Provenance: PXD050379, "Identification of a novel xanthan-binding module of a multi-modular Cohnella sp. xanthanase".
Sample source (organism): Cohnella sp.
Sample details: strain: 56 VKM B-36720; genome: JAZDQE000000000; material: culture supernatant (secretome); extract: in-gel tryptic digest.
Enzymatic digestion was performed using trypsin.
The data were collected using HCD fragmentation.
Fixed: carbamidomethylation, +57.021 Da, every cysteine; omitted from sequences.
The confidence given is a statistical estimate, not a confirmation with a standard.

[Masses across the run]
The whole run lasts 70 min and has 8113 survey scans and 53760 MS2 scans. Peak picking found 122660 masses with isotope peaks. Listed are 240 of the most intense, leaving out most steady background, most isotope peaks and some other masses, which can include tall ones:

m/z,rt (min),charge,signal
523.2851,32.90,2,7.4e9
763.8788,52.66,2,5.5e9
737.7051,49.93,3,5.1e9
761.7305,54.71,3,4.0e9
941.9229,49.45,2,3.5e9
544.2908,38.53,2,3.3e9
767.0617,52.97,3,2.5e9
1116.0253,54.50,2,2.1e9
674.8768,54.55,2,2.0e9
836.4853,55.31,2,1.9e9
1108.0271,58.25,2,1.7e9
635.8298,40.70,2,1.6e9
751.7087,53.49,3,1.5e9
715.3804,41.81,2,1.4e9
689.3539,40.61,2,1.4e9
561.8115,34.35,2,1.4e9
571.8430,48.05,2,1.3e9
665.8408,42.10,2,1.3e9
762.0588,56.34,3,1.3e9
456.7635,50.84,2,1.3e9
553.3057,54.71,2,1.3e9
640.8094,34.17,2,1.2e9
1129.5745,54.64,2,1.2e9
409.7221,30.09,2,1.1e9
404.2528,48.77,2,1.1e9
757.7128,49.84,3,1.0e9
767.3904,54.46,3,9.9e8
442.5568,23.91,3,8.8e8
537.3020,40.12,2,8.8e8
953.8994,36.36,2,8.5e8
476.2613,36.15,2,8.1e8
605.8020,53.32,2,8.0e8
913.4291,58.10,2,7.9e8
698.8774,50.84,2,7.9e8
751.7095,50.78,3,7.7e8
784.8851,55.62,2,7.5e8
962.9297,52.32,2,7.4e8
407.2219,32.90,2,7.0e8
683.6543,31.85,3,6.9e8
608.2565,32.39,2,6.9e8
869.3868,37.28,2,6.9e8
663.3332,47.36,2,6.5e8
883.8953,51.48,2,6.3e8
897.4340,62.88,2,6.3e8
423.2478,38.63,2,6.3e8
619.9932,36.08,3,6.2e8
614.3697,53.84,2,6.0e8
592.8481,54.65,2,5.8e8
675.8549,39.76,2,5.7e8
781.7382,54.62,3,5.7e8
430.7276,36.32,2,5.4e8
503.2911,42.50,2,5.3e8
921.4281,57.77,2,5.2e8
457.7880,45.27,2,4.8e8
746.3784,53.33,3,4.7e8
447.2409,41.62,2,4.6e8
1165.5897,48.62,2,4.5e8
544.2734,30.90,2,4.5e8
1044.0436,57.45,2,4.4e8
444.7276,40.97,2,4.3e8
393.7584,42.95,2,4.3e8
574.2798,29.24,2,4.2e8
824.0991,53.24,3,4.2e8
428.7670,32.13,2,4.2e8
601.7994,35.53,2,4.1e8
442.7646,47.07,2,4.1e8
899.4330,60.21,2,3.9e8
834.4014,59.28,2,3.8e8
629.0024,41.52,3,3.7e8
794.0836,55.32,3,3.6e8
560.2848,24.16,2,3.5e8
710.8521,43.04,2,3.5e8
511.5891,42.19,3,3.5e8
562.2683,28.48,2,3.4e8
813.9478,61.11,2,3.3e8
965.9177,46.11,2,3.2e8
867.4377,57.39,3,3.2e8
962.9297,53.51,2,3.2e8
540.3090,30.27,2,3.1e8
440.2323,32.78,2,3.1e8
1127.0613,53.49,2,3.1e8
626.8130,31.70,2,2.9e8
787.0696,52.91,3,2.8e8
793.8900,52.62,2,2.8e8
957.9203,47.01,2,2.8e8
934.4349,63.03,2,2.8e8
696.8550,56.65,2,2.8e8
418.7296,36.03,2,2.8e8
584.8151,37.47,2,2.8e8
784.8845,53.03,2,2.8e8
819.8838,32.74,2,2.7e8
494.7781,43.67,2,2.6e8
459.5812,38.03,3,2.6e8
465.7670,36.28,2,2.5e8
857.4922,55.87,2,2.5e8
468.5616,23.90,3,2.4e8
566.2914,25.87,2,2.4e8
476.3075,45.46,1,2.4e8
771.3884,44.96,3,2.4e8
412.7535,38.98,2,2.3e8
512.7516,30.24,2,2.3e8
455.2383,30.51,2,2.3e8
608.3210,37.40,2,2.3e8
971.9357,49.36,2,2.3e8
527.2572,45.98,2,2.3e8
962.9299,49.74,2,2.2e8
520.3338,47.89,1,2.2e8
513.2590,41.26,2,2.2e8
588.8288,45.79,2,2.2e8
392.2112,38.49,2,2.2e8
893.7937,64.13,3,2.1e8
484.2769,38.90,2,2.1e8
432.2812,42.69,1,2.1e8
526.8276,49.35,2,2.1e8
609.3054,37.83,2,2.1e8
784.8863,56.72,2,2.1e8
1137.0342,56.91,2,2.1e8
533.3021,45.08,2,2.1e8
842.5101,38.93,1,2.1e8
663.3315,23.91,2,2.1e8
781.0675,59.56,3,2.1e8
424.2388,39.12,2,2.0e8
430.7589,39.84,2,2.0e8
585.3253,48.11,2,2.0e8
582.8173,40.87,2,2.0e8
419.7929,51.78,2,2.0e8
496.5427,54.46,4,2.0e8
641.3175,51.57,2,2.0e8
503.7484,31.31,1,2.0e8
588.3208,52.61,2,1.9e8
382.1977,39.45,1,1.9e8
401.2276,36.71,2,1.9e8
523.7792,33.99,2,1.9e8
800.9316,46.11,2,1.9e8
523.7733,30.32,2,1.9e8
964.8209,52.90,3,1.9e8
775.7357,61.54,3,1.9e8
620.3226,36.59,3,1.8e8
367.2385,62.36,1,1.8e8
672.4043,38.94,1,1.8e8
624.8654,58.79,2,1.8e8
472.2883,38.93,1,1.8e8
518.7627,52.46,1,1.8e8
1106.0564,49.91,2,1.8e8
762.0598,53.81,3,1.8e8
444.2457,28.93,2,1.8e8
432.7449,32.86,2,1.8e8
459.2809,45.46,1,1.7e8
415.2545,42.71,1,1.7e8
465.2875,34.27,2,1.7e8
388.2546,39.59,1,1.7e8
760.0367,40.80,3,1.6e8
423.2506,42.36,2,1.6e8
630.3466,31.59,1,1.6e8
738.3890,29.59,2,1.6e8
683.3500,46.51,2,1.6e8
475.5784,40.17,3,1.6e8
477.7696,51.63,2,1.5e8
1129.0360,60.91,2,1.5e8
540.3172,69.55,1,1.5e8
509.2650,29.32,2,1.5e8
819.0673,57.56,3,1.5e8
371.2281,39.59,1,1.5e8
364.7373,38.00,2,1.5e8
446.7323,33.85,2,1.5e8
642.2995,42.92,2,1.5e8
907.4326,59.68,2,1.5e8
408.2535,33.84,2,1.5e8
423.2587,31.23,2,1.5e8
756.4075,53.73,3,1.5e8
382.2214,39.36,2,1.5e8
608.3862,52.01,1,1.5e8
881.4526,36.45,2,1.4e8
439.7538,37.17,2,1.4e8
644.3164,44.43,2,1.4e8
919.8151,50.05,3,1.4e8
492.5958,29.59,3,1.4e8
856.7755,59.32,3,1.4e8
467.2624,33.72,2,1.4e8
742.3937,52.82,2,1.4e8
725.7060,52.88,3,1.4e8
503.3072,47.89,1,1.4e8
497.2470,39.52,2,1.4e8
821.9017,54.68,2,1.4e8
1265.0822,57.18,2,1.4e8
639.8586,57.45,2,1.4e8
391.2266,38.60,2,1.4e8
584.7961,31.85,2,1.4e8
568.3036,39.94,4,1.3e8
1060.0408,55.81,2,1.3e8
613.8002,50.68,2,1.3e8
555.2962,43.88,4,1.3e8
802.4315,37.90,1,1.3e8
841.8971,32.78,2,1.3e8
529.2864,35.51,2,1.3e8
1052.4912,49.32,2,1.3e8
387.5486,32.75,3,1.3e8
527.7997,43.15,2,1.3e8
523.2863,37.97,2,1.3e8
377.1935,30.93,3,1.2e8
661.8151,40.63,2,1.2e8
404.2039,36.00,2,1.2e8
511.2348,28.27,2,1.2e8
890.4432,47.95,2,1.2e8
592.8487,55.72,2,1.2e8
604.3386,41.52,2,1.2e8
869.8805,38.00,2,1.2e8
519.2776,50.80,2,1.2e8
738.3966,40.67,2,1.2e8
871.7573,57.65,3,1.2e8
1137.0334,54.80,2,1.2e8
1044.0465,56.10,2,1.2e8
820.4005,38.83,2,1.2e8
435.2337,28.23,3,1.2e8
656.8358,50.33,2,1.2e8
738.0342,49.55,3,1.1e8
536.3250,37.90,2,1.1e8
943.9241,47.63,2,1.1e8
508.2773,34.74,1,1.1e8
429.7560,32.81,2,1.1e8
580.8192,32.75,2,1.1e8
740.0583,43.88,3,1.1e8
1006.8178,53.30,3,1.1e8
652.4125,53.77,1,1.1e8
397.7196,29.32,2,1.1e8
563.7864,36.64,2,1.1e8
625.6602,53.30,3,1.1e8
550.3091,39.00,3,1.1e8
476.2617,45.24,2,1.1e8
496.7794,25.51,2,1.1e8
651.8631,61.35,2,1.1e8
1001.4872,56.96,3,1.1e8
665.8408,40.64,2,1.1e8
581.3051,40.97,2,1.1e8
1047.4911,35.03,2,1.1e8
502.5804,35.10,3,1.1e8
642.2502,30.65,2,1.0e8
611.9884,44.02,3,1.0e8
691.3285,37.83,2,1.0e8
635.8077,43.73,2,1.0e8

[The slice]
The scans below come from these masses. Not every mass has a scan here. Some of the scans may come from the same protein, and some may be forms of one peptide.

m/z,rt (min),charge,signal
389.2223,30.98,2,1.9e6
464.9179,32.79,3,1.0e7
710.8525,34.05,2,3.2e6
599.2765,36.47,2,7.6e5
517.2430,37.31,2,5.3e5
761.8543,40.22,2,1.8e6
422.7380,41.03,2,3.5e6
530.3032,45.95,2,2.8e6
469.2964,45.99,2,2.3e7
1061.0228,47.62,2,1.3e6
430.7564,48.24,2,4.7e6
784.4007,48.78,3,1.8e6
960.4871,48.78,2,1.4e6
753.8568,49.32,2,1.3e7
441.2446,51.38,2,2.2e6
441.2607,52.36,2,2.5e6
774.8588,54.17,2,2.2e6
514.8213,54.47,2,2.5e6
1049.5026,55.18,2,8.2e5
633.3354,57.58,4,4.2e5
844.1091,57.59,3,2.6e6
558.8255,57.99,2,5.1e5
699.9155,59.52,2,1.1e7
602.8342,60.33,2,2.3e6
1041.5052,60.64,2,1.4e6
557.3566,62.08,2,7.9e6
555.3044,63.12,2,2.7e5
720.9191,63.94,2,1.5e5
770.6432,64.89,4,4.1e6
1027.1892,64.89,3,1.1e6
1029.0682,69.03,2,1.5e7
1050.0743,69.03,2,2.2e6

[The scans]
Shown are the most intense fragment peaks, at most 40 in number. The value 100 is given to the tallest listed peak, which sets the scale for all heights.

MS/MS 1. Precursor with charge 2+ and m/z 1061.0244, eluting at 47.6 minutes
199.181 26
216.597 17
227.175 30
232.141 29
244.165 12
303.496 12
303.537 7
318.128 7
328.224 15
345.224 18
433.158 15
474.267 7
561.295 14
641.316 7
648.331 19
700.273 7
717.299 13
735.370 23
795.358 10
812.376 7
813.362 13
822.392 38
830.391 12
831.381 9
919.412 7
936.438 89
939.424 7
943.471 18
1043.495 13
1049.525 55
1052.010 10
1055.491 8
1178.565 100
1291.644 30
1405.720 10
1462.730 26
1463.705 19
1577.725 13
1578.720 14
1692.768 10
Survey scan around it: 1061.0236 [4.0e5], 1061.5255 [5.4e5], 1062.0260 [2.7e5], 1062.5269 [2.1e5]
Peaks accounted for: 232.141 y2 | 345.224 y3 | 474.267 y4 | 561.295 y5 | 648.331 y6 | 735.370 y7 | 822.392 y8 | 936.438 y9 | 1049.525 y10 | 1178.565 y11 | 1291.644 y12 | 1462.730 y14 | 1577.725 y15 | 1692.768 y16 | 227.175 b2 | 328.224 b3 | 830.391 b8 | 943.471 b9 | 919.412 y9-17 | 939.424 y18-17^2 | 641.316 b6-18 | 812.376 b8-18 | 813.362 b8-17 | 1055.491 b10-17 | 199.181 a2 | 1052.010 p-18^2 | 318.128 int(TTD) | 433.158 int(TTDD) | 1578.720 y15 M+1
Peptide call: LLTTDDGNIEINSSSSELGR
Confidence: 0.99
Source protein: Beta sliding clamp (dnaN, A0ABT6TRW8, Cohnella hashimotonis)

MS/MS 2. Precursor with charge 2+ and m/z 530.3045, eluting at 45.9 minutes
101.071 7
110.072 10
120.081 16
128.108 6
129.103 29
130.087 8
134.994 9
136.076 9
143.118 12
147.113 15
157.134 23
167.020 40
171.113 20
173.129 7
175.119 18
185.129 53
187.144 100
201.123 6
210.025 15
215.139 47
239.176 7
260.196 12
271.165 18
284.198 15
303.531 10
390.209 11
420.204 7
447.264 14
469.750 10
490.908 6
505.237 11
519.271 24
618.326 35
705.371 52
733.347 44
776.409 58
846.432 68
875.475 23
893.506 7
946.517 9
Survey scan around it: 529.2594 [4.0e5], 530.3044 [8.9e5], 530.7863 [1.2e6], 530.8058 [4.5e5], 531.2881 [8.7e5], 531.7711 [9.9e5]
Peaks accounted for: 175.119 y1 | 420.204 y3 | 519.271 y4 | 705.371 y6 | 776.409 y7 | 875.475 y8 | 946.517 y9 | 185.129 b2 | 284.198 b3 | 157.134 a2
Peptide call: LAVASVVMNR
Confidence: 0.99
Source protein: Cell wall hydrolase (KB449_27450, A0ABT6TQA4, Cohnella hashimotonis)
Probably mixed in: TLLDIDNTR, 2+, precursor 530.79. Ions: 215.139 b2 | 390.209 y3 | 505.237 y4 | 733.347 y6 | 846.432 y7

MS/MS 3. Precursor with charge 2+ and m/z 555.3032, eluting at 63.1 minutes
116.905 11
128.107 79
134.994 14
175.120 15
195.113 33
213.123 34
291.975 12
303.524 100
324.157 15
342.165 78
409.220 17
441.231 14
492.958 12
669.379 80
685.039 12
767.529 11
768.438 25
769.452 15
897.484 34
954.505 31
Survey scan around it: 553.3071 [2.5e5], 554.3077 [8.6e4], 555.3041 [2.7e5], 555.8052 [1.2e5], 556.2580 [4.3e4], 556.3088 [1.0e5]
Peaks accounted for: 175.120 y1 | 409.220 y3 | 669.379 y5 | 768.438 y6 | 897.484 y7 | 954.505 y8 | 213.123 b2 | 342.165 b3 | 441.231 b4 | 195.113 b2-18 | 324.157 b3-18 | 128.107 a1
Peptide call: (+42.01)-LGEVLFFSR
Confidence: 0.90
Source protein: Beta sliding clamp (dnaN, A0ABT6TRW8, Cohnella hashimotonis)

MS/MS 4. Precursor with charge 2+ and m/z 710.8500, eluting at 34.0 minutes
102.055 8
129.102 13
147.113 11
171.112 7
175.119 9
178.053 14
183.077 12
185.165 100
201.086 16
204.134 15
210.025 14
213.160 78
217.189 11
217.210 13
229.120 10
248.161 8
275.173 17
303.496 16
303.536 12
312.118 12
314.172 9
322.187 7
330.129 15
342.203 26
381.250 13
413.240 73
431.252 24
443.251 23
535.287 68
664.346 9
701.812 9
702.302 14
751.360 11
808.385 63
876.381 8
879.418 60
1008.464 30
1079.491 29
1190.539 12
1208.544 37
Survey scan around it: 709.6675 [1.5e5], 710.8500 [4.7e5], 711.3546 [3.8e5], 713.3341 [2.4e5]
Peaks accounted for: 147.113 y1 | 204.134 y2 | 275.173 y3 | 535.287 y5 | 751.360 y7 | 808.385 y8 | 879.418 y9 | 1008.464 y10 | 1079.491 y11 | 1208.544 y12 | 213.160 b2 | 342.203 b3 | 413.240 b4 | 129.102 y1-18 | 1190.539 y12-18 | 185.165 a2 | 183.077 int(EA-18) | 201.086 int(EA) | 229.120 int(VE) | 312.118 int(EAE-18) | 330.129 int(EAE) | 102.055 imm(E)
Peptide call: LVEAEAGSEPYAGK
Confidence: 0.99
Source protein: Cell wall hydrolase (KB449_27450, A0ABT6TQA4, Cohnella hashimotonis)

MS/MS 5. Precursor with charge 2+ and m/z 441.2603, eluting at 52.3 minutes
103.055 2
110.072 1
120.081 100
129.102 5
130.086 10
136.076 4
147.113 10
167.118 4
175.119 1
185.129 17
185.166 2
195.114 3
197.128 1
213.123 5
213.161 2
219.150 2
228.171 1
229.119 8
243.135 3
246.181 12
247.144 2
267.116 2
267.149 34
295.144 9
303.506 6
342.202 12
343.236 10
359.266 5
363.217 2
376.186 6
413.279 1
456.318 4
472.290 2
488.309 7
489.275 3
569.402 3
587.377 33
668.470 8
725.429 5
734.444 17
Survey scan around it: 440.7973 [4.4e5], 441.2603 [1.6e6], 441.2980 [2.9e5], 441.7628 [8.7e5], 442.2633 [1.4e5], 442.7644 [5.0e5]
Peaks accounted for: 147.113 y1 | 246.181 y2 | 359.266 y3 | 488.309 y4 | 587.377 y5 | 734.444 y6 | 295.144 b2 | 129.102 y1-18 | 130.086 y1-17 | 228.171 y2-18 | 267.149 a2 | 185.166 int(IV-28) | 213.161 int(IV) | 219.150 int(FV-28) | 229.119 int(VE) | 243.135 int(EI) | 247.144 int(FV) | 342.202 int(VEI) | 376.186 int(FVE) | 120.081 imm(F)
Peptide call: FFVEIVK
Confidence: 0.99
Source protein: Beta sliding clamp (dnaN, A0ABT6TRW8, Cohnella hashimotonis)

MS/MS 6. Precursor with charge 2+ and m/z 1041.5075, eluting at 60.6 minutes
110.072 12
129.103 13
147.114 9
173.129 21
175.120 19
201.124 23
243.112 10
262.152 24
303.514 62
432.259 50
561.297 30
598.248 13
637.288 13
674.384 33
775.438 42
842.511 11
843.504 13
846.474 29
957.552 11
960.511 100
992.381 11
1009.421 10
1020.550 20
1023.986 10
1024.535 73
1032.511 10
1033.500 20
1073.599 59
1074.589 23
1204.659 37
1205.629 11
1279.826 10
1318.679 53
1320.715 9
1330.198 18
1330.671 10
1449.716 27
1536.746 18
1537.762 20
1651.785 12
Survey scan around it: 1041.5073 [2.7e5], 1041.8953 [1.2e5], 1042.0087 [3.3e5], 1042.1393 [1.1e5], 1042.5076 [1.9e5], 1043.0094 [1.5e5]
Peaks accounted for: 175.120 y1 | 262.152 y2 | 432.259 y4 | 561.297 y5 | 674.384 y6 | 775.438 y7 | 846.474 y8 | 960.511 y9 | 1073.599 y10 | 1204.659 y11 | 1318.679 y12 | 1449.716 y13 | 1536.746 y14 | 201.124 b2 | 1009.421 b10 | 992.381 b10-17 | 173.129 a2 | 1032.511 p-18^2 | 1537.762 y14 M+1
Peptide call: SLGSSNSMNMINATLEGLSR
Confidence: 0.99
Source protein: Small ribosomal subunit protein uS5 (rpsE, A0ABT6TC60, Cohnella hashimotonis)

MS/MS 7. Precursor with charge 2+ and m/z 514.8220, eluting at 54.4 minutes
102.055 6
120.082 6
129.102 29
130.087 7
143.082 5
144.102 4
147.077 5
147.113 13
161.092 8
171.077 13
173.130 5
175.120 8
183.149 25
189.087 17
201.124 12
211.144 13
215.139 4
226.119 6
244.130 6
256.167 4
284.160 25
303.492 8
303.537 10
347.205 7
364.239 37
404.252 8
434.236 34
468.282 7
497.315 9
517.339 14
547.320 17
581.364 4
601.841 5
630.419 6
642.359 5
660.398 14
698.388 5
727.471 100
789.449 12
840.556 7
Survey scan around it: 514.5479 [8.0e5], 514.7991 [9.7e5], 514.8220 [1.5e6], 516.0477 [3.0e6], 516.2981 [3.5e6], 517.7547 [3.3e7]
Peaks accounted for: 147.113 y1 | 404.252 y4 | 517.339 y5 | 630.419 y6 | 727.471 y7 | 364.239 y7^2 | 840.556 y8 | 189.087 b2 | 129.102 y1-18 | 130.087 y1-17 | 171.077 b2-18 | 284.160 b3-18 | 161.092 a2 | 173.130 int(LS-28) | 183.149 int(IP-28) | 201.124 int(LS) | 211.144 int(IP) | 215.139 int(TI) | 468.282 int(PILSG) | 581.364 int(PILSGI)
Peptide call: STIPILSGIK
Confidence: 0.99
Source protein: Beta sliding clamp (dnaN, A0ABT6TRW8, Cohnella hashimotonis)

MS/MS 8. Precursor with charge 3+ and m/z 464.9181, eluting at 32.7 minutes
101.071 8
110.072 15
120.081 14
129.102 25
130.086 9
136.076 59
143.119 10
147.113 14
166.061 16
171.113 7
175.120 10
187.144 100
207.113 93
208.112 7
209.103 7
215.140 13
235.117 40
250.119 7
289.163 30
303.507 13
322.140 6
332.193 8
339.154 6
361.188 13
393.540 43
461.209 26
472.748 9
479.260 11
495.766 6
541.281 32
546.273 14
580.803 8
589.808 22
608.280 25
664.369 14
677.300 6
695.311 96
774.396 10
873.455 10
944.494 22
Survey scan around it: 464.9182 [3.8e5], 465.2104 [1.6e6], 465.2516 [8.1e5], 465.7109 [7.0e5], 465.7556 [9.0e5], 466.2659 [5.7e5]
Peaks accounted for: 147.113 y1 | 332.193 y4 | 479.260 y5 | 774.396 y8 | 873.455 y9 | 944.494 y10 | 472.748 y10^2 | 541.281 y11^2 | 361.188 y11^3 | 589.808 y12^2 | 393.540 y12^3 | 215.140 b2 | 129.102 y1-18 | 130.086 y1-17 | 580.803 y12-18^2 | 187.144 a2 | 110.072 imm(H) | 120.081 imm(F)
Peptide call: TIPHAVTGHFGAGK
Confidence: 0.99
Source protein: Small ribosomal subunit protein uS5 (rpsE, A0ABT6TC60, Cohnella hashimotonis)

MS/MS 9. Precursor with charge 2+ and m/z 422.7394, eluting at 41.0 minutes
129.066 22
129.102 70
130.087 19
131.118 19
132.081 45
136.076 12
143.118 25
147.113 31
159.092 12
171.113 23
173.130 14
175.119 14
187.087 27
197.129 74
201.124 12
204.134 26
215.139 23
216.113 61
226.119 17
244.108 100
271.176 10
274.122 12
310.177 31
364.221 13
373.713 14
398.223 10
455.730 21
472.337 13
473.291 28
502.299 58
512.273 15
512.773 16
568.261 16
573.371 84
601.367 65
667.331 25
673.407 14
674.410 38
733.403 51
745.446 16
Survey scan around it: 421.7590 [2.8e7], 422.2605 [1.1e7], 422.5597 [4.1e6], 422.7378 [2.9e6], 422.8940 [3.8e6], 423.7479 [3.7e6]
Peaks accounted for: 147.113 y1 | 204.134 y2 | 502.299 y6 | 601.367 y7 | 244.108 b2 | 129.102 y1-18 | 130.087 y1-17 | 216.113 a2 | 159.092 imm(W)
Peptide call: GWVGAGIGK
Confidence: 0.95
Source protein: Small ribosomal subunit protein uS5 (rpsE, A0ABT6TC60, Cohnella hashimotonis)

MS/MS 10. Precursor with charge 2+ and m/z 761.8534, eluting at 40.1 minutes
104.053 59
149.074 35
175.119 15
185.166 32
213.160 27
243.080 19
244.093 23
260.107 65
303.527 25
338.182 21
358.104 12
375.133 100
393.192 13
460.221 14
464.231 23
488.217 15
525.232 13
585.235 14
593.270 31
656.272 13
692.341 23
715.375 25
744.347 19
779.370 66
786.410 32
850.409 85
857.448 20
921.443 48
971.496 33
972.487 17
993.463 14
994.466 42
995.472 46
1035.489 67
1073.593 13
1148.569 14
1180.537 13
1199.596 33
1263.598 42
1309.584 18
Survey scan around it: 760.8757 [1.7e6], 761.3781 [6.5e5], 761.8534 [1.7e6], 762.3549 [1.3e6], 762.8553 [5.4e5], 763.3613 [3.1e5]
Peaks accounted for: 175.119 y1 | 393.192 y3 | 464.231 y4 | 593.270 y5 | 692.341 y6 | 779.370 y7 | 850.409 y8 | 921.443 y9 | 1035.489 y10 | 1148.569 y11 | 1263.598 y12 | 260.107 b2 | 375.133 b3 | 488.217 b4 | 715.375 y7-64 | 786.410 y8-64 | 857.448 y9-64 | 971.496 y10-64 | 1199.596 y12-64 | 243.080 b2-17 | 358.104 b3-17 | 585.235 b5-17 | 656.272 b6-17 | 460.221 a4 | 244.093 int(QD) | 104.053 imm(M)
Peptide call: MQDLNAASVEAAM(+15.99)R
Confidence: 0.99
Source protein: Large ribosomal subunit protein uL11 (rplK, A0ABT6T955, Cohnella hashimotonis)

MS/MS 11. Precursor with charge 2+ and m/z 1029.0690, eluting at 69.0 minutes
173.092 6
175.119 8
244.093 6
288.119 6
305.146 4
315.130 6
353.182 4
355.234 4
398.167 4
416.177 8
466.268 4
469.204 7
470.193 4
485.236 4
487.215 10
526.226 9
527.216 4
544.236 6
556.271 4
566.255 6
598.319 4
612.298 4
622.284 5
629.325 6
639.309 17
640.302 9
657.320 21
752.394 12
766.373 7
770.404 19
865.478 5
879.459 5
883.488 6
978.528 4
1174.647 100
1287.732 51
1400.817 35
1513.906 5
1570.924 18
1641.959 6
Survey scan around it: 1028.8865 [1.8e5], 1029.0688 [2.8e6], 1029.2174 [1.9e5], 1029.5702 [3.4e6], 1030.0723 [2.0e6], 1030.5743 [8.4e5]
Peaks accounted for: 175.119 y1 | 566.255 y4 | 766.373 y6 | 879.459 y7 | 978.528 y8 | 1174.647 y10 | 1287.732 y11 | 1400.817 y12 | 1513.906 y13 | 1570.924 y14 | 1641.959 y15 | 173.092 b2 | 288.119 b3 | 416.177 b4 | 487.215 b5 | 544.236 b6 | 657.320 b7 | 770.404 b8 | 883.488 b9 | 398.167 b4-18 | 469.204 b5-18 | 470.193 b5-17 | 526.226 b6-18 | 639.309 b7-18 | 752.394 b8-18 | 865.478 b9-18 | 629.325 a7 | 244.093 int(DQ) | 315.130 int(ADQ) | 355.234 int(AGLI)
Peptide call: TADQAGLIIPVVITVFEDR
Confidence: 0.99
Source protein: Large ribosomal subunit protein uL11 (rplK, A0ABT6T955, Cohnella hashimotonis)

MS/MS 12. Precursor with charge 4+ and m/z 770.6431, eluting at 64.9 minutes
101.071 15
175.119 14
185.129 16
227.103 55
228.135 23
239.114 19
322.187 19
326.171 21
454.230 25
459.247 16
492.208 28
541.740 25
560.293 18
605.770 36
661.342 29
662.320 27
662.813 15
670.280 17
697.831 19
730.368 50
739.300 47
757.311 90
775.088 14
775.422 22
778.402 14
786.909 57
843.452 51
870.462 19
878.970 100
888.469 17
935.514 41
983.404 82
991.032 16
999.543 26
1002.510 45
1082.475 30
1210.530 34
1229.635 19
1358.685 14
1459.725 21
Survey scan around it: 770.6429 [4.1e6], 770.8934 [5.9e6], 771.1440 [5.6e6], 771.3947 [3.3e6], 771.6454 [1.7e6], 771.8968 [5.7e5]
Peaks accounted for: 175.119 y1 | 322.187 y2 | 459.247 y3 | 560.293 y4 | 661.342 y5 | 888.469 y7 | 1002.510 y8 | 1229.635 y10 | 1358.685 y11 | 1459.725 y12 | 730.368 y12^2 | 786.909 y13^2 | 843.452 y14^2 | 878.970 y15^2 | 935.514 y16^2 | 999.543 y17^2 | 775.088 y20^3 | 239.114 b2 | 670.280 b7 | 757.311 b8 | 983.404 b10 | 492.208 b10^2 | 1082.475 b11 | 541.740 b11^2 | 1210.530 b12 | 605.770 b12^2 | 697.831 b14^2 | 870.462 y7-18 | 778.402 y13-17^2 | 991.032 y17-17^2 | 739.300 b8-18 | 185.129 int(IA) | 227.103 int(PE) | 228.135 int(VQ) | 326.171 int(PEV) | 454.230 int(PEVQ) | 101.071 imm(Q) | 775.422 y20^3 M+1
Peptide call: THASDTGSPEVQIAILTENINNLTTHFR
Confidence: 0.99
Source protein: Small ribosomal subunit protein uS15 (rpsO, A0ABT6TJP5, Cohnella hashimotonis)

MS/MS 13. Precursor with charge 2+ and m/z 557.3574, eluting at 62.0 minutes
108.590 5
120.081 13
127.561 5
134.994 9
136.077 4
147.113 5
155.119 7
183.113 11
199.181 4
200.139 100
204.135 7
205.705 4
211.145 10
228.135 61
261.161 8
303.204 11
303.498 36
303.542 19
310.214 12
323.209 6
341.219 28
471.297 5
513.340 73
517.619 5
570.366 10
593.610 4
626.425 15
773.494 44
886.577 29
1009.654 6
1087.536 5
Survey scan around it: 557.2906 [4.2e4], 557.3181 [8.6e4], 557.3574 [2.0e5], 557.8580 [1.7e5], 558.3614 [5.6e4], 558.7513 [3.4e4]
Peaks accounted for: 147.113 y1 | 204.135 y2 | 303.204 y3 | 513.340 y5 | 626.425 y6 | 773.494 y7 | 886.577 y8 | 228.135 b2 | 341.219 b3 | 323.209 b3-18 | 200.139 a2 | 211.145 int(IP) | 261.161 int(IF) | 310.214 int(PLV) | 471.297 int(IFIP) | 120.081 imm(F)
Peptide call: NLIFIPLVGK
Confidence: 0.99
Source protein: Small ribosomal subunit protein uS5 (rpsE, A0ABT6TC60, Cohnella hashimotonis)

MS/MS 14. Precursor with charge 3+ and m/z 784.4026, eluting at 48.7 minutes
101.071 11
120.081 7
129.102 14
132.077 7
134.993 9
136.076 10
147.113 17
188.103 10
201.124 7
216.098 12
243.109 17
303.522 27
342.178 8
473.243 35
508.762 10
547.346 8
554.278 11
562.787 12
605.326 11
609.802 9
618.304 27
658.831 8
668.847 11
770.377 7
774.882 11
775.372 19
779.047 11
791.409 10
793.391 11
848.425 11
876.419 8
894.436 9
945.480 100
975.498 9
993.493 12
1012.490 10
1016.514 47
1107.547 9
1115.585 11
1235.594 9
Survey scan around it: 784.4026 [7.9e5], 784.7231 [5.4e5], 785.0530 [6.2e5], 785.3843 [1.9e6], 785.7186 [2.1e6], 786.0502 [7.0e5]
Peaks accounted for: 605.326 y5 | 791.409 y6 | 848.425 y7 | 945.480 y8 | 473.243 y8^2 | 1016.514 y9 | 508.762 y9^2 | 1115.585 y10 | 793.391 b7 | 894.436 b8 | 993.493 b9 | 1107.547 b10 | 554.278 b10^2 | 1235.594 b11 | 618.304 b11^2 | 775.372 b7-18 | 876.419 b8-18 | 975.498 b9-18 | 658.831 b12-18^2 | 201.124 a2 | 243.109 int(NQ) | 342.178 int(VNQ) | 101.071 imm(Q)
Peptide call: EVGEHQITVNQVAPGWTISER via the M+1 peak
Confidence: 0.99
Source protein: SDR family oxidoreductase (KB449_21850, A0ABT6TM16, Cohnella hashimotonis)

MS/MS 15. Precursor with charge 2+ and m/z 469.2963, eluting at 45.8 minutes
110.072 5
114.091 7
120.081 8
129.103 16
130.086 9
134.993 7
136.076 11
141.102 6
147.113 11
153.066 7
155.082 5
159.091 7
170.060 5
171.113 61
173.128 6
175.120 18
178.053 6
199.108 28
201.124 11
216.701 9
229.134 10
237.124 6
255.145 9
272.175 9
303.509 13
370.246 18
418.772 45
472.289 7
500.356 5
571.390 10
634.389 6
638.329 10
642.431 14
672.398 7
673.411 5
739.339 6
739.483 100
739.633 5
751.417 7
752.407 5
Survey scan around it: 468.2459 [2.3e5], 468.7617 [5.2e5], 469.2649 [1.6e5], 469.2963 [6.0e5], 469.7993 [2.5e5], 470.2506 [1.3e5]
Peaks accounted for: 175.120 y1 | 500.356 y4 | 571.390 y5 | 642.431 y6 | 739.483 y7 | 370.246 y7^2 | 418.772 y8^2 | 199.108 b2 | 171.113 a2
Peptide call: TPPAAVLLR
Confidence: 0.95
Source protein: Large ribosomal subunit protein uL11 (rplK, A0ABT6T955, Cohnella hashimotonis)

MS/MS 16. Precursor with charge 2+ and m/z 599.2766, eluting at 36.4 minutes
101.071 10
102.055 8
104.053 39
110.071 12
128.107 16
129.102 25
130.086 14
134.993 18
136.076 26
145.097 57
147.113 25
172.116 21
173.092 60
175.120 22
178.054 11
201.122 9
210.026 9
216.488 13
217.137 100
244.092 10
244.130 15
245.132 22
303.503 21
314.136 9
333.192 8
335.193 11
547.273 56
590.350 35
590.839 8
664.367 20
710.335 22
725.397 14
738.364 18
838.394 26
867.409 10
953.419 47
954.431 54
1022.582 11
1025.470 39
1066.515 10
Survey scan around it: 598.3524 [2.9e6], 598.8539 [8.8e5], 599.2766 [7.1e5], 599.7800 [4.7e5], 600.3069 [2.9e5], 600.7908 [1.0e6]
Peaks accounted for: 147.113 y1 | 335.193 y3 | 547.273 y5 | 710.335 y6 | 838.394 y8 | 953.419 y9 | 1066.515 y10 | 245.132 b2 | 129.102 y1-18 | 130.086 y1-17 | 217.137 a2 | 244.092 int(DGA) | 314.136 int(PDT) | 104.053 imm(M) | 136.076 imm(Y) | 954.431 y9 M+1
Peptide call: MLDGAYPDTSK
Confidence: 0.99
Source protein: Beta sliding clamp (dnaN, A0ABT6TRW8, Cohnella hashimotonis)

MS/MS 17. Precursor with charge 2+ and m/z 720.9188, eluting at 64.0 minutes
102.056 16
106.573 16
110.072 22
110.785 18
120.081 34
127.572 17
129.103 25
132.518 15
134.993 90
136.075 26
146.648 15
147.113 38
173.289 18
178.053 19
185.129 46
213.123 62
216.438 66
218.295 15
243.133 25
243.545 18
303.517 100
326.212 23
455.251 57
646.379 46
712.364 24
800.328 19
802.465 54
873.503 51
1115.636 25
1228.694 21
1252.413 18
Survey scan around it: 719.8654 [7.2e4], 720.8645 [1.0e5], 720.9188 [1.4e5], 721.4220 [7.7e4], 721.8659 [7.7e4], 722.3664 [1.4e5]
Peaks accounted for: 147.113 y1 | 646.379 y6 | 802.465 y8 | 873.503 y9 | 1115.636 y11 | 213.123 b2 | 326.212 b3 | 455.251 b4 | 129.103 y1-18 | 185.129 a2 | 243.133 int(LE) | 102.056 imm(E)
Peptide call: (+42.01)-AVLELAGVGDILTK
Confidence: 0.85
Could also be: another sequence or form 0.15
Source protein: Small ribosomal subunit protein uS5 (rpsE, A0ABT6TC60, Cohnella hashimotonis)

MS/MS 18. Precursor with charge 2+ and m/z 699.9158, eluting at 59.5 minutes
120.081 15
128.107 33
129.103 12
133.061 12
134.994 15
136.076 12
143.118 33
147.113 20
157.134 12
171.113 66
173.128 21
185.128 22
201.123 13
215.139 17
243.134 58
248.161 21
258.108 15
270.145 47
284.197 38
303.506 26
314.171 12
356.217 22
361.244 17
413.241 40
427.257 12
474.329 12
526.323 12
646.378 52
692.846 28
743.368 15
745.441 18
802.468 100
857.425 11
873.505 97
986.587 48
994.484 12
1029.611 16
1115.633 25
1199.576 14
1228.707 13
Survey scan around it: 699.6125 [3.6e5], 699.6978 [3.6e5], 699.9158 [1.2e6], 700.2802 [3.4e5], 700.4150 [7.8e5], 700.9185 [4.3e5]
Against scan 17, this peptide measures about 42.01 Da lighter. The peaks in common include that scan's y1, y6, y8, y9 and y11. Moved by the same mass: that scan's b2 to 171.113, b3 to 284.197, b4 to 413.241.
Peaks accounted for: 147.113 y1 | 248.161 y2 | 361.244 y3 | 474.329 y4 | 646.378 y6 | 745.441 y7 | 802.468 y8 | 873.505 y9 | 986.587 y10 | 1115.633 y11 | 1228.707 y12 | 171.113 b2 | 284.197 b3 | 413.241 b4 | 526.323 b5 | 129.103 y1-18 | 143.118 a2 | 157.134 int(LA-28) | 185.128 int(LA) | 215.139 int(LT) | 243.134 int(LE) | 314.171 int(ELA) | 356.217 int(LEL) | 427.257 int(LELA)
Peptide call: AVLELAGVGDILTK
Confidence: 0.99
Source protein: Small ribosomal subunit protein uS5 (rpsE, A0ABT6TC60, Cohnella hashimotonis)

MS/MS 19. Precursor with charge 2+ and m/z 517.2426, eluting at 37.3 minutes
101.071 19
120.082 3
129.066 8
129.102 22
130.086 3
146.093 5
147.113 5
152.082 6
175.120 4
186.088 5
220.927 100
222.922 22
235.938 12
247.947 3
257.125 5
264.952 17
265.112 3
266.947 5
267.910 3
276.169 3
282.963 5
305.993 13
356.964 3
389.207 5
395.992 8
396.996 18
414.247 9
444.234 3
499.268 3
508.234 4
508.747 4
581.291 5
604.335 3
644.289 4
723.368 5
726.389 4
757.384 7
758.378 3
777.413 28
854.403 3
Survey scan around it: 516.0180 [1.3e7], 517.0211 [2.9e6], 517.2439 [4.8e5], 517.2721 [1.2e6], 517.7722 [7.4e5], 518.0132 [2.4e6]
Peaks accounted for: 147.113 y1 | 186.088 b2 | 644.289 b6 | 129.102 y1-18 | 130.086 y1-17 | 101.071 a1 | 508.234 p-18^2
Peptide call: QGDTELQDK
Confidence: 0.60
Could also be: another sequence or form 0.40
Source protein: Germination protease (gpr, A0A3D9IRI8, Cohnella phaseoli), if the peptide is right

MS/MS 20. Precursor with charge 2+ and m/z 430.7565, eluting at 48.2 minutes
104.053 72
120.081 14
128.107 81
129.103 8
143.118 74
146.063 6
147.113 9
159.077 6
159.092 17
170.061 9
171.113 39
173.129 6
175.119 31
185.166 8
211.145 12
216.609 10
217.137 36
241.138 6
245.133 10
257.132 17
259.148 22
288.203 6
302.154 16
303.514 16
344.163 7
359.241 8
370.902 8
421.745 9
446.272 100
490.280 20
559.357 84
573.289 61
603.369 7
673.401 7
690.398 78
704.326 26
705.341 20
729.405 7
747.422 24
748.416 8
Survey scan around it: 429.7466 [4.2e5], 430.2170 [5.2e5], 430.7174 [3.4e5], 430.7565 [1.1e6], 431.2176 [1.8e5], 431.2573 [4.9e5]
Peaks accounted for: 175.119 y1 | 288.203 y2 | 490.280 y4 | 603.369 y5 | 690.398 y6 | 747.422 y7 | 171.113 b2 | 729.405 y7-18 | 143.118 a2 | 421.745 p-18^2 | 104.053 imm(M)
Peptide call: LGSLAMLR
Confidence: 0.95
Source protein: Ppx/GppA phosphatase family protein (KB449_06385, A0ABT6TCN0, Cohnella hashimotonis)
Probably mixed in: GLMISAIR, 2+, precursor 430.75. Ions: 302.154 b3 | 359.241 y3 | 446.272 y4 | 559.357 y5

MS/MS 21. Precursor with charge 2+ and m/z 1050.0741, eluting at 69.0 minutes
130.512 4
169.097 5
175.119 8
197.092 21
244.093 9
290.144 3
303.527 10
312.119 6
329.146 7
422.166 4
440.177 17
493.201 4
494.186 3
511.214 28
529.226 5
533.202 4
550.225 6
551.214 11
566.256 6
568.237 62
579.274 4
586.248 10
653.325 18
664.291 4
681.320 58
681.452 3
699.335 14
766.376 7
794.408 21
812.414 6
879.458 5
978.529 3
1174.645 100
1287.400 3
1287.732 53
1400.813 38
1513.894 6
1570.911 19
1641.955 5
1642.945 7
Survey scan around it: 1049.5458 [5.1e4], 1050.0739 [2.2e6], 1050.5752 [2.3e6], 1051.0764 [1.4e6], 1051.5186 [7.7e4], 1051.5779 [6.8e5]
Peaks accounted for: 175.119 y1 | 290.144 y2 | 566.256 y4 | 766.376 y6 | 879.458 y7 | 978.529 y8 | 1174.645 y10 | 1287.732 y11 | 1400.813 y12 | 1513.894 y13 | 1570.911 y14 | 1641.955 y15 | 529.226 b5 | 586.248 b6 | 699.335 b7 | 812.414 b8 | 197.092 b2-18 | 312.119 b3-18 | 440.177 b4-18 | 511.214 b5-18 | 568.237 b6-18 | 681.320 b7-18 | 794.408 b8-18 | 244.093 int(DQ) | 1642.945 y15 M+1
Peptide call: (+42.01)-TADQAGLIIPVVITVFEDR
Confidence: 0.35
Could also be: another sequence or form 0.65
Source protein: Large ribosomal subunit protein uL11 (rplK, A0ABT6T955, Cohnella hashimotonis), if the peptide is right

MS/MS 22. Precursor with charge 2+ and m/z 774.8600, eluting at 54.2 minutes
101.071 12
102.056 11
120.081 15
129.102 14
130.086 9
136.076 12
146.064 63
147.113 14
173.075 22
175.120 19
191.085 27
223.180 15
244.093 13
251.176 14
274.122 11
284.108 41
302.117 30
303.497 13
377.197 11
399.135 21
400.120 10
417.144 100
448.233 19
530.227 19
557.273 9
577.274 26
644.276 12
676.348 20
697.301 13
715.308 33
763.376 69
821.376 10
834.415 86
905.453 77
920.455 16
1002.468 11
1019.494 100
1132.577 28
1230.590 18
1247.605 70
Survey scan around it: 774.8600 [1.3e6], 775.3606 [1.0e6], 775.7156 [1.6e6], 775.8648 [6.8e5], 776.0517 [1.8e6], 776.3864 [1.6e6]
Peaks accounted for: 175.120 y1 | 377.197 y3 | 448.233 y4 | 577.274 y5 | 676.348 y6 | 763.376 y7 | 834.415 y8 | 905.453 y9 | 1019.494 y10 | 1132.577 y11 | 1247.605 y12 | 302.117 b2 | 417.144 b3 | 530.227 b4 | 644.276 b5 | 715.308 b6 | 1002.468 y10-17 | 1230.590 y12-17 | 284.108 b2-18 | 399.135 b3-18 | 400.120 b3-17 | 697.301 b6-18 | 146.064 a1 | 274.122 a2 | 244.093 int(QD) | 101.071 imm(Q) | 102.056 imm(E)
Peptide call: (+42.01)-MQDLNAASVEAAMR
Confidence: 0.75
Could also be: another sequence or form 0.25
Source protein: Large ribosomal subunit protein uL11 (rplK, A0ABT6T955, Cohnella hashimotonis), if the peptide is right

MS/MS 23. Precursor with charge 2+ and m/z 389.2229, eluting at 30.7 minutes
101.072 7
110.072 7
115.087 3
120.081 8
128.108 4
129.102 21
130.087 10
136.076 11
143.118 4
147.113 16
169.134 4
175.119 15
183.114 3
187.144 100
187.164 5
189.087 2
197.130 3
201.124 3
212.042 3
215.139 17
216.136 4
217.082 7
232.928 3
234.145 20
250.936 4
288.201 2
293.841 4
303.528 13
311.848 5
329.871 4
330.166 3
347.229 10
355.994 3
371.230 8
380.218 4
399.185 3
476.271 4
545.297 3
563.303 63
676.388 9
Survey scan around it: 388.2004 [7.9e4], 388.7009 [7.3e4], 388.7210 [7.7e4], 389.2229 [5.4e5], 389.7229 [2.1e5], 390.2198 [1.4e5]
Peaks accounted for: 147.113 y1 | 234.145 y2 | 347.229 y3 | 476.271 y4 | 563.303 y5 | 676.388 y6 | 215.139 b2 | 129.102 y1-18 | 130.087 y1-17 | 216.136 y2-18 | 545.297 y5-18 | 197.130 b2-18 | 187.144 a2 | 380.218 p-18^2 | 183.114 int(LS-18) | 189.087 int(SE-28) | 201.124 int(LS) | 217.082 int(SE) | 330.166 int(LSE)
Peptide call: TLSELSK
Confidence: 0.99
Source protein: a variant or close relative of Beta sliding clamp (dnaN, A0ABT6TRW8, Cohnella hashimotonis)

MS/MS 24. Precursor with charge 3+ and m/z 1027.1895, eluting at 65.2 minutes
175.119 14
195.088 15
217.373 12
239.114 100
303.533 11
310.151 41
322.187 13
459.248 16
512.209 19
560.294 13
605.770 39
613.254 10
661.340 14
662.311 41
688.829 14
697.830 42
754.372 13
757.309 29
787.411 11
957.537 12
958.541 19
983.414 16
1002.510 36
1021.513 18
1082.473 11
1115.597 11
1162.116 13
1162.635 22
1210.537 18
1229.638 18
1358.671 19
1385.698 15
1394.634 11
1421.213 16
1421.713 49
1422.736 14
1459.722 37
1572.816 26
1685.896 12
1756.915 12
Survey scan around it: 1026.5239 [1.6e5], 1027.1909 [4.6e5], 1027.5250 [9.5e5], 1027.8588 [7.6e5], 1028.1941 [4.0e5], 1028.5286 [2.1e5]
The same neutral mass as scan 12, at another charge and at about the same time. Recurring here: that scan's y2, y3, y4, y5, y8, y10, y11 and y12.
Peaks accounted for: 175.119 y1 | 322.187 y2 | 459.248 y3 | 560.294 y4 | 661.340 y5 | 1002.510 y8 | 1115.597 y9 | 1229.638 y10 | 1358.671 y11 | 1459.722 y12 | 1572.816 y13 | 1685.896 y14 | 1756.915 y15 | 1162.116 y20^2 | 1385.698 y25^2 | 1421.213 y26^2 | 239.114 b2 | 310.151 b3 | 512.209 b5 | 613.254 b6 | 757.309 b8 | 983.414 b10 | 1082.473 b11 | 1210.537 b12 | 605.770 b12^2 | 662.311 b13^2 | 697.830 b14^2 | 754.372 b15^2 | 688.829 b14-18^2 | 1021.513 p-17^3 | 1421.713 y26^2 M+1
Peptide call: THASDTGSPEVQIAILTENINNLTTHFR
Confidence: 0.99
Source protein: Small ribosomal subunit protein uS15 (rpsO, A0ABT6TJP5, Cohnella hashimotonis)

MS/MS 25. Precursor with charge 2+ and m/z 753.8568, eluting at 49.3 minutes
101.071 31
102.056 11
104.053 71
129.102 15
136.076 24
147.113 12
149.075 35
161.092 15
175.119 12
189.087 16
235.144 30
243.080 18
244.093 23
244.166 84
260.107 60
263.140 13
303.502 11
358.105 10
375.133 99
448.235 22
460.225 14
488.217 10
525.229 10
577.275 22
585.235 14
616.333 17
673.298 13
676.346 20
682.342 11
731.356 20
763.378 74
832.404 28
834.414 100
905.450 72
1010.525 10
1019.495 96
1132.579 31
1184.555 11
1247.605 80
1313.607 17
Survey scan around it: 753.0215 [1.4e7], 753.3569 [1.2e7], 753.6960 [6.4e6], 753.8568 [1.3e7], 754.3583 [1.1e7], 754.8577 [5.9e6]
Against scan 10, the neutral mass is about 15.99 Da lighter. The peaks in common include scan 10's b2, b3, b4 and y1. Shifted by that mass: scan 10's y4 to 448.235, y5 to 577.275, y6 to 676.346, y7 to 763.378, y8 to 834.414.
Peaks accounted for: 175.119 y1 | 448.235 y4 | 577.275 y5 | 676.346 y6 | 763.378 y7 | 834.414 y8 | 905.450 y9 | 1019.495 y10 | 1132.579 y11 | 1247.605 y12 | 260.107 b2 | 375.133 b3 | 488.217 b4 | 673.298 b6 | 243.080 b2-17 | 358.105 b3-17 | 585.235 b5-17 | 460.225 a4 | 244.093 int(QD) | 101.071 imm(Q) | 102.056 imm(E) | 104.053 imm(M)
Peptide call: MQDLNAASVEAAMR
Confidence: 0.99
Source protein: Large ribosomal subunit protein uL11 (rplK, A0ABT6T955, Cohnella hashimotonis)

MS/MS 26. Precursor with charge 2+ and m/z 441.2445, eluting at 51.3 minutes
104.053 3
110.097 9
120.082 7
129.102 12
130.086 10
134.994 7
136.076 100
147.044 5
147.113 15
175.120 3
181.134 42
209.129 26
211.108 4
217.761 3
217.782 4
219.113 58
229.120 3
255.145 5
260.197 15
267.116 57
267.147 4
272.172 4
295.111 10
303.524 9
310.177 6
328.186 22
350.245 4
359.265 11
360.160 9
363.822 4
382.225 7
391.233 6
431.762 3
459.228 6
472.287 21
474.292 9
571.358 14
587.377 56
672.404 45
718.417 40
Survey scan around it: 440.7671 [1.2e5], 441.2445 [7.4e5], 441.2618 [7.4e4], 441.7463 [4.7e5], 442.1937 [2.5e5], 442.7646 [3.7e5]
Peaks accounted for: 147.113 y1 | 260.197 y2 | 359.265 y3 | 474.292 y4 | 587.377 y5 | 718.417 y6 | 295.111 b2 | 129.102 y1-18 | 130.086 y1-17 | 267.116 a2 | 229.120 int(LD) | 328.186 int(LDV) | 360.160 int(MLD) | 459.228 int(MLDV) | 104.053 imm(M) | 136.076 imm(Y)
Peptide call: YMLDVLK
Confidence: 0.99
Source protein: Beta sliding clamp (dnaN, A0ABT6TRW8, Cohnella hashimotonis)

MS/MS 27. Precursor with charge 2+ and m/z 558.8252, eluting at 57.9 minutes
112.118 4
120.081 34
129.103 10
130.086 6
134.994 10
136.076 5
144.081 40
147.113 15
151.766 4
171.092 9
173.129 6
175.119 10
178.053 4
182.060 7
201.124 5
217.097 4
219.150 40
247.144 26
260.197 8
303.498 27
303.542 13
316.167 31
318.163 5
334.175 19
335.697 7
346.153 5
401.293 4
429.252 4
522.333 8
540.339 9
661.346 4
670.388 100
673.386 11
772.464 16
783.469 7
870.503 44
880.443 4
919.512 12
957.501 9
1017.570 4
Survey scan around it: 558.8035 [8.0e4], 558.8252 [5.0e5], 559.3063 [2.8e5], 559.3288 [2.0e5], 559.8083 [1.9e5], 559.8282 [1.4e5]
Peaks accounted for: 175.119 y1 | 670.388 y6 | 335.697 y6^2 | 783.469 y7 | 870.503 y8 | 1017.570 y9 | 247.144 b2 | 334.175 b3 | 316.167 b3-18 | 429.252 b4-18 | 219.150 a2 | 173.129 int(SI-28) | 201.124 int(SI) | 120.081 imm(F)
Peptide call: VFSIPGDLLR
Confidence: 0.98
Source protein: Beta sliding clamp (dnaN, A0ABT6TRW8, Cohnella hashimotonis)

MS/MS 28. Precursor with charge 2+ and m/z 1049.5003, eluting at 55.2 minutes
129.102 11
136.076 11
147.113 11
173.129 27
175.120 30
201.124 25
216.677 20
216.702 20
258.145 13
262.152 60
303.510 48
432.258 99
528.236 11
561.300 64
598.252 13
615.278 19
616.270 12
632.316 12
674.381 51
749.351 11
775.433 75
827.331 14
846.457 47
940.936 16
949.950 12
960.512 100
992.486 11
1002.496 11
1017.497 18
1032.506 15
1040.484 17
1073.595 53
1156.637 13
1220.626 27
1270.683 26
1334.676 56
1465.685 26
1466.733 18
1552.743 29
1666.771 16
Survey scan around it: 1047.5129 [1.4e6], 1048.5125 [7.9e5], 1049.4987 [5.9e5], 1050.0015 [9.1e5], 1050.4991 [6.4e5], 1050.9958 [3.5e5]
Relative to scan 6, this peptide measures about 15.99 Da heavier. The peaks in common include scan 6's y1, y2, y4, y5, y6, y7, y9 and y10. Moved by the same mass: scan 6's y11 to 1220.626, y12 to 1334.676, y14 to 1552.743.
Peaks accounted for: 175.120 y1 | 262.152 y2 | 432.258 y4 | 561.300 y5 | 674.381 y6 | 775.433 y7 | 960.512 y9 | 1073.595 y10 | 1220.626 y11 | 1334.676 y12 | 1552.743 y14 | 201.124 b2 | 258.145 b3 | 1156.637 y11-64 | 1270.683 y12-64 | 940.936 y18-17^2 | 528.236 b6-18 | 615.278 b7-18 | 173.129 a2 | 1017.497 p-64^2
Peptide call: SLGSSNSMNM(+15.99)INATLEGLSR
Confidence: 0.99
Source protein: Small ribosomal subunit protein uS5 (rpsE, A0ABT6TC60, Cohnella hashimotonis)

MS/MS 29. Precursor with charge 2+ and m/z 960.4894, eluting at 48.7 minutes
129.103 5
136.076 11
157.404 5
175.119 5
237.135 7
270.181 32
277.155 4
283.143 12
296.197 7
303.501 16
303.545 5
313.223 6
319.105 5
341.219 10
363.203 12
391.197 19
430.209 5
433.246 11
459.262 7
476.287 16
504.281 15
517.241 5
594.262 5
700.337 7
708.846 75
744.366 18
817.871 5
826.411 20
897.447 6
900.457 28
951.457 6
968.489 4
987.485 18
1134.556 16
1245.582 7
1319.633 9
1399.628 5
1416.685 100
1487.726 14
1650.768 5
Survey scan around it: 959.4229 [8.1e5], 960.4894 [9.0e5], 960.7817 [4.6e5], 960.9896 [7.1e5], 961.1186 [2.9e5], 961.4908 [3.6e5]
Peaks accounted for: 175.119 y1 | 900.457 y9 | 987.485 y10 | 1134.556 y11 | 1319.633 y13 | 708.846 y14^2 | 1487.726 y15 | 744.366 y15^2 | 270.181 b3 | 433.246 b4 | 504.281 b5 | 1416.685 b15 | 1245.582 y12-17 | 700.337 y14-17^2 | 129.103 a2 | 476.287 a5 | 277.155 int(IY) | 283.143 int(PGQ) | 430.209 int(PGQF) | 517.241 int(PGQFS) | 136.076 imm(Y)
Peptide call: GVIYAPGQFSPAGNGSLER
Confidence: 0.99
Source protein: Cell wall hydrolase (KB449_27450, A0ABT6TQA4, Cohnella hashimotonis)

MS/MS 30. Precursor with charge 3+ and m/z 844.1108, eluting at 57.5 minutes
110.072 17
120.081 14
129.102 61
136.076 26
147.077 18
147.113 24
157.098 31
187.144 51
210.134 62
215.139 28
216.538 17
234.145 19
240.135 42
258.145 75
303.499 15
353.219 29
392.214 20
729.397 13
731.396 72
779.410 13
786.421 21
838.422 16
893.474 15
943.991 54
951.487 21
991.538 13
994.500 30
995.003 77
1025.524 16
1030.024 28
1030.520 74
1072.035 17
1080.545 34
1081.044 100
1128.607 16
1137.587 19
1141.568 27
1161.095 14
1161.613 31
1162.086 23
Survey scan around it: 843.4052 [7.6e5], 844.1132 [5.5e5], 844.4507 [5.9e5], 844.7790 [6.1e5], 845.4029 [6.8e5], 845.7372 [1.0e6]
Peaks accounted for: 147.113 y1 | 234.145 y2 | 392.214 y4 | 731.396 y7 | 991.538 y9 | 1128.607 y10 | 893.474 y16^2 | 994.500 y18^2 | 1030.024 y19^2 | 1080.545 y20^2 | 157.098 b2 | 258.145 b3 | 1072.035 y20-17^2 | 240.135 b3-18 | 353.219 b4-18 | 129.102 a2 | 838.422 p-17^3 | 187.144 int(TL-28) | 215.139 int(TL) | 110.072 imm(H) | 120.081 imm(F)
Peptide call: GVTLTASDTDISIQHFIPLESASK
Confidence: 0.99
Source protein: Beta sliding clamp (dnaN, A0ABT6TRW8, Cohnella hashimotonis)

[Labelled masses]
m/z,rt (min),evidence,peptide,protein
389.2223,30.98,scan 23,TLSELSK,a variant or close relative of dnaN
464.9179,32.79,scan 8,TIPHAVTGHFGAGK,rpsE
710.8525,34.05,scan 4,LVEAEAGSEPYAGK,Cell wall hydrolase (A0ABT6TQA4)
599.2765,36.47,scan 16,MLDGAYPDTSK,dnaN
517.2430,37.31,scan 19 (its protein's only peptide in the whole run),QGDTELQDK (uncertain),"gpr, if the peptide is right (rests on one peptide)"
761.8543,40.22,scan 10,MQDLNAASVEAAM(+15.99)R,rplK
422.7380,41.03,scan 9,GWVGAGIGK,rpsE
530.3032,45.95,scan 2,LAVASVVMNR,Cell wall hydrolase (A0ABT6TQA4)
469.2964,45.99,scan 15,TPPAAVLLR,rplK
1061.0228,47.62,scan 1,LLTTDDGNIEINSSSSELGR,dnaN
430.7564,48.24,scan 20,LGSLAMLR,Ppx/GppA phosphatase family protein (A0ABT6TCN0)
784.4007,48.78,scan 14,EVGEHQITVNQVAPGWTISER via the M+1 peak,SDR family oxidoreductase (A0ABT6TM16)
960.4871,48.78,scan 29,GVIYAPGQFSPAGNGSLER,Cell wall hydrolase (A0ABT6TQA4)
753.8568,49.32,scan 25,MQDLNAASVEAAMR,rplK
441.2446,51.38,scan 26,YMLDVLK,dnaN
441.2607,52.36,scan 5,FFVEIVK,dnaN
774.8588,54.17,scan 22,(+42.01)-MQDLNAASVEAAMR (uncertain),"rplK, if the peptide is right"
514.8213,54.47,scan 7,STIPILSGIK,dnaN
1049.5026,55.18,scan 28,SLGSSNSMNM(+15.99)INATLEGLSR,rpsE
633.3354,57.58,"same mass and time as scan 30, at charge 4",GVTLTASDTDISIQHFIPLESASK,dnaN
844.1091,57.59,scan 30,GVTLTASDTDISIQHFIPLESASK,dnaN
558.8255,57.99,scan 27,VFSIPGDLLR,dnaN
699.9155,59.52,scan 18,AVLELAGVGDILTK,rpsE
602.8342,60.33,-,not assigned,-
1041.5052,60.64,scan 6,SLGSSNSMNMINATLEGLSR,rpsE
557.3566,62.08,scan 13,NLIFIPLVGK,rpsE
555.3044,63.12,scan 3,(+42.01)-LGEVLFFSR,dnaN
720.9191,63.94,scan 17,(+42.01)-AVLELAGVGDILTK,rpsE
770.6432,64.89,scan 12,THASDTGSPEVQIAILTENINNLTTHFR,rpsO
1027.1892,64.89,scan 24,THASDTGSPEVQIAILTENINNLTTHFR,rpsO
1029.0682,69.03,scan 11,TADQAGLIIPVVITVFEDR,rplK
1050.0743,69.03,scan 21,(+42.01)-TADQAGLIIPVVITVFEDR (only a guess),"rplK, if the peptide is right"

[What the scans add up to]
- Scans 1, 3, 5, 7, 16, 23, 26, 27 and 30: 9 peptides of Beta sliding clamp (dnaN, A0ABT6TRW8, Cohnella hashimotonis) or of its close relatives.
- Scans 2, 4 and 29: 3 peptides of Cell wall hydrolase (KB449_27450, A0ABT6TQA4, Cohnella hashimotonis). These scans cover residues 227-250 and 262-280 of its 332 residues.
- Scans 6, 8, 9, 13, 17, 18 and 28: 5 peptides of Small ribosomal subunit protein uS5 (rpsE, A0ABT6TC60, Cohnella hashimotonis). These scans cover residues 43-51, 69-92 and 112-145 of its 165 residues.
- Scans 10, 11, 15 and 25: 3 peptides of Large ribosomal subunit protein uL11 (rplK, A0ABT6T955, Cohnella hashimotonis). These scans cover residues 46-64, 72-80 and 113-126 of its 141 residues. Scans 21 and 22 may belong here too.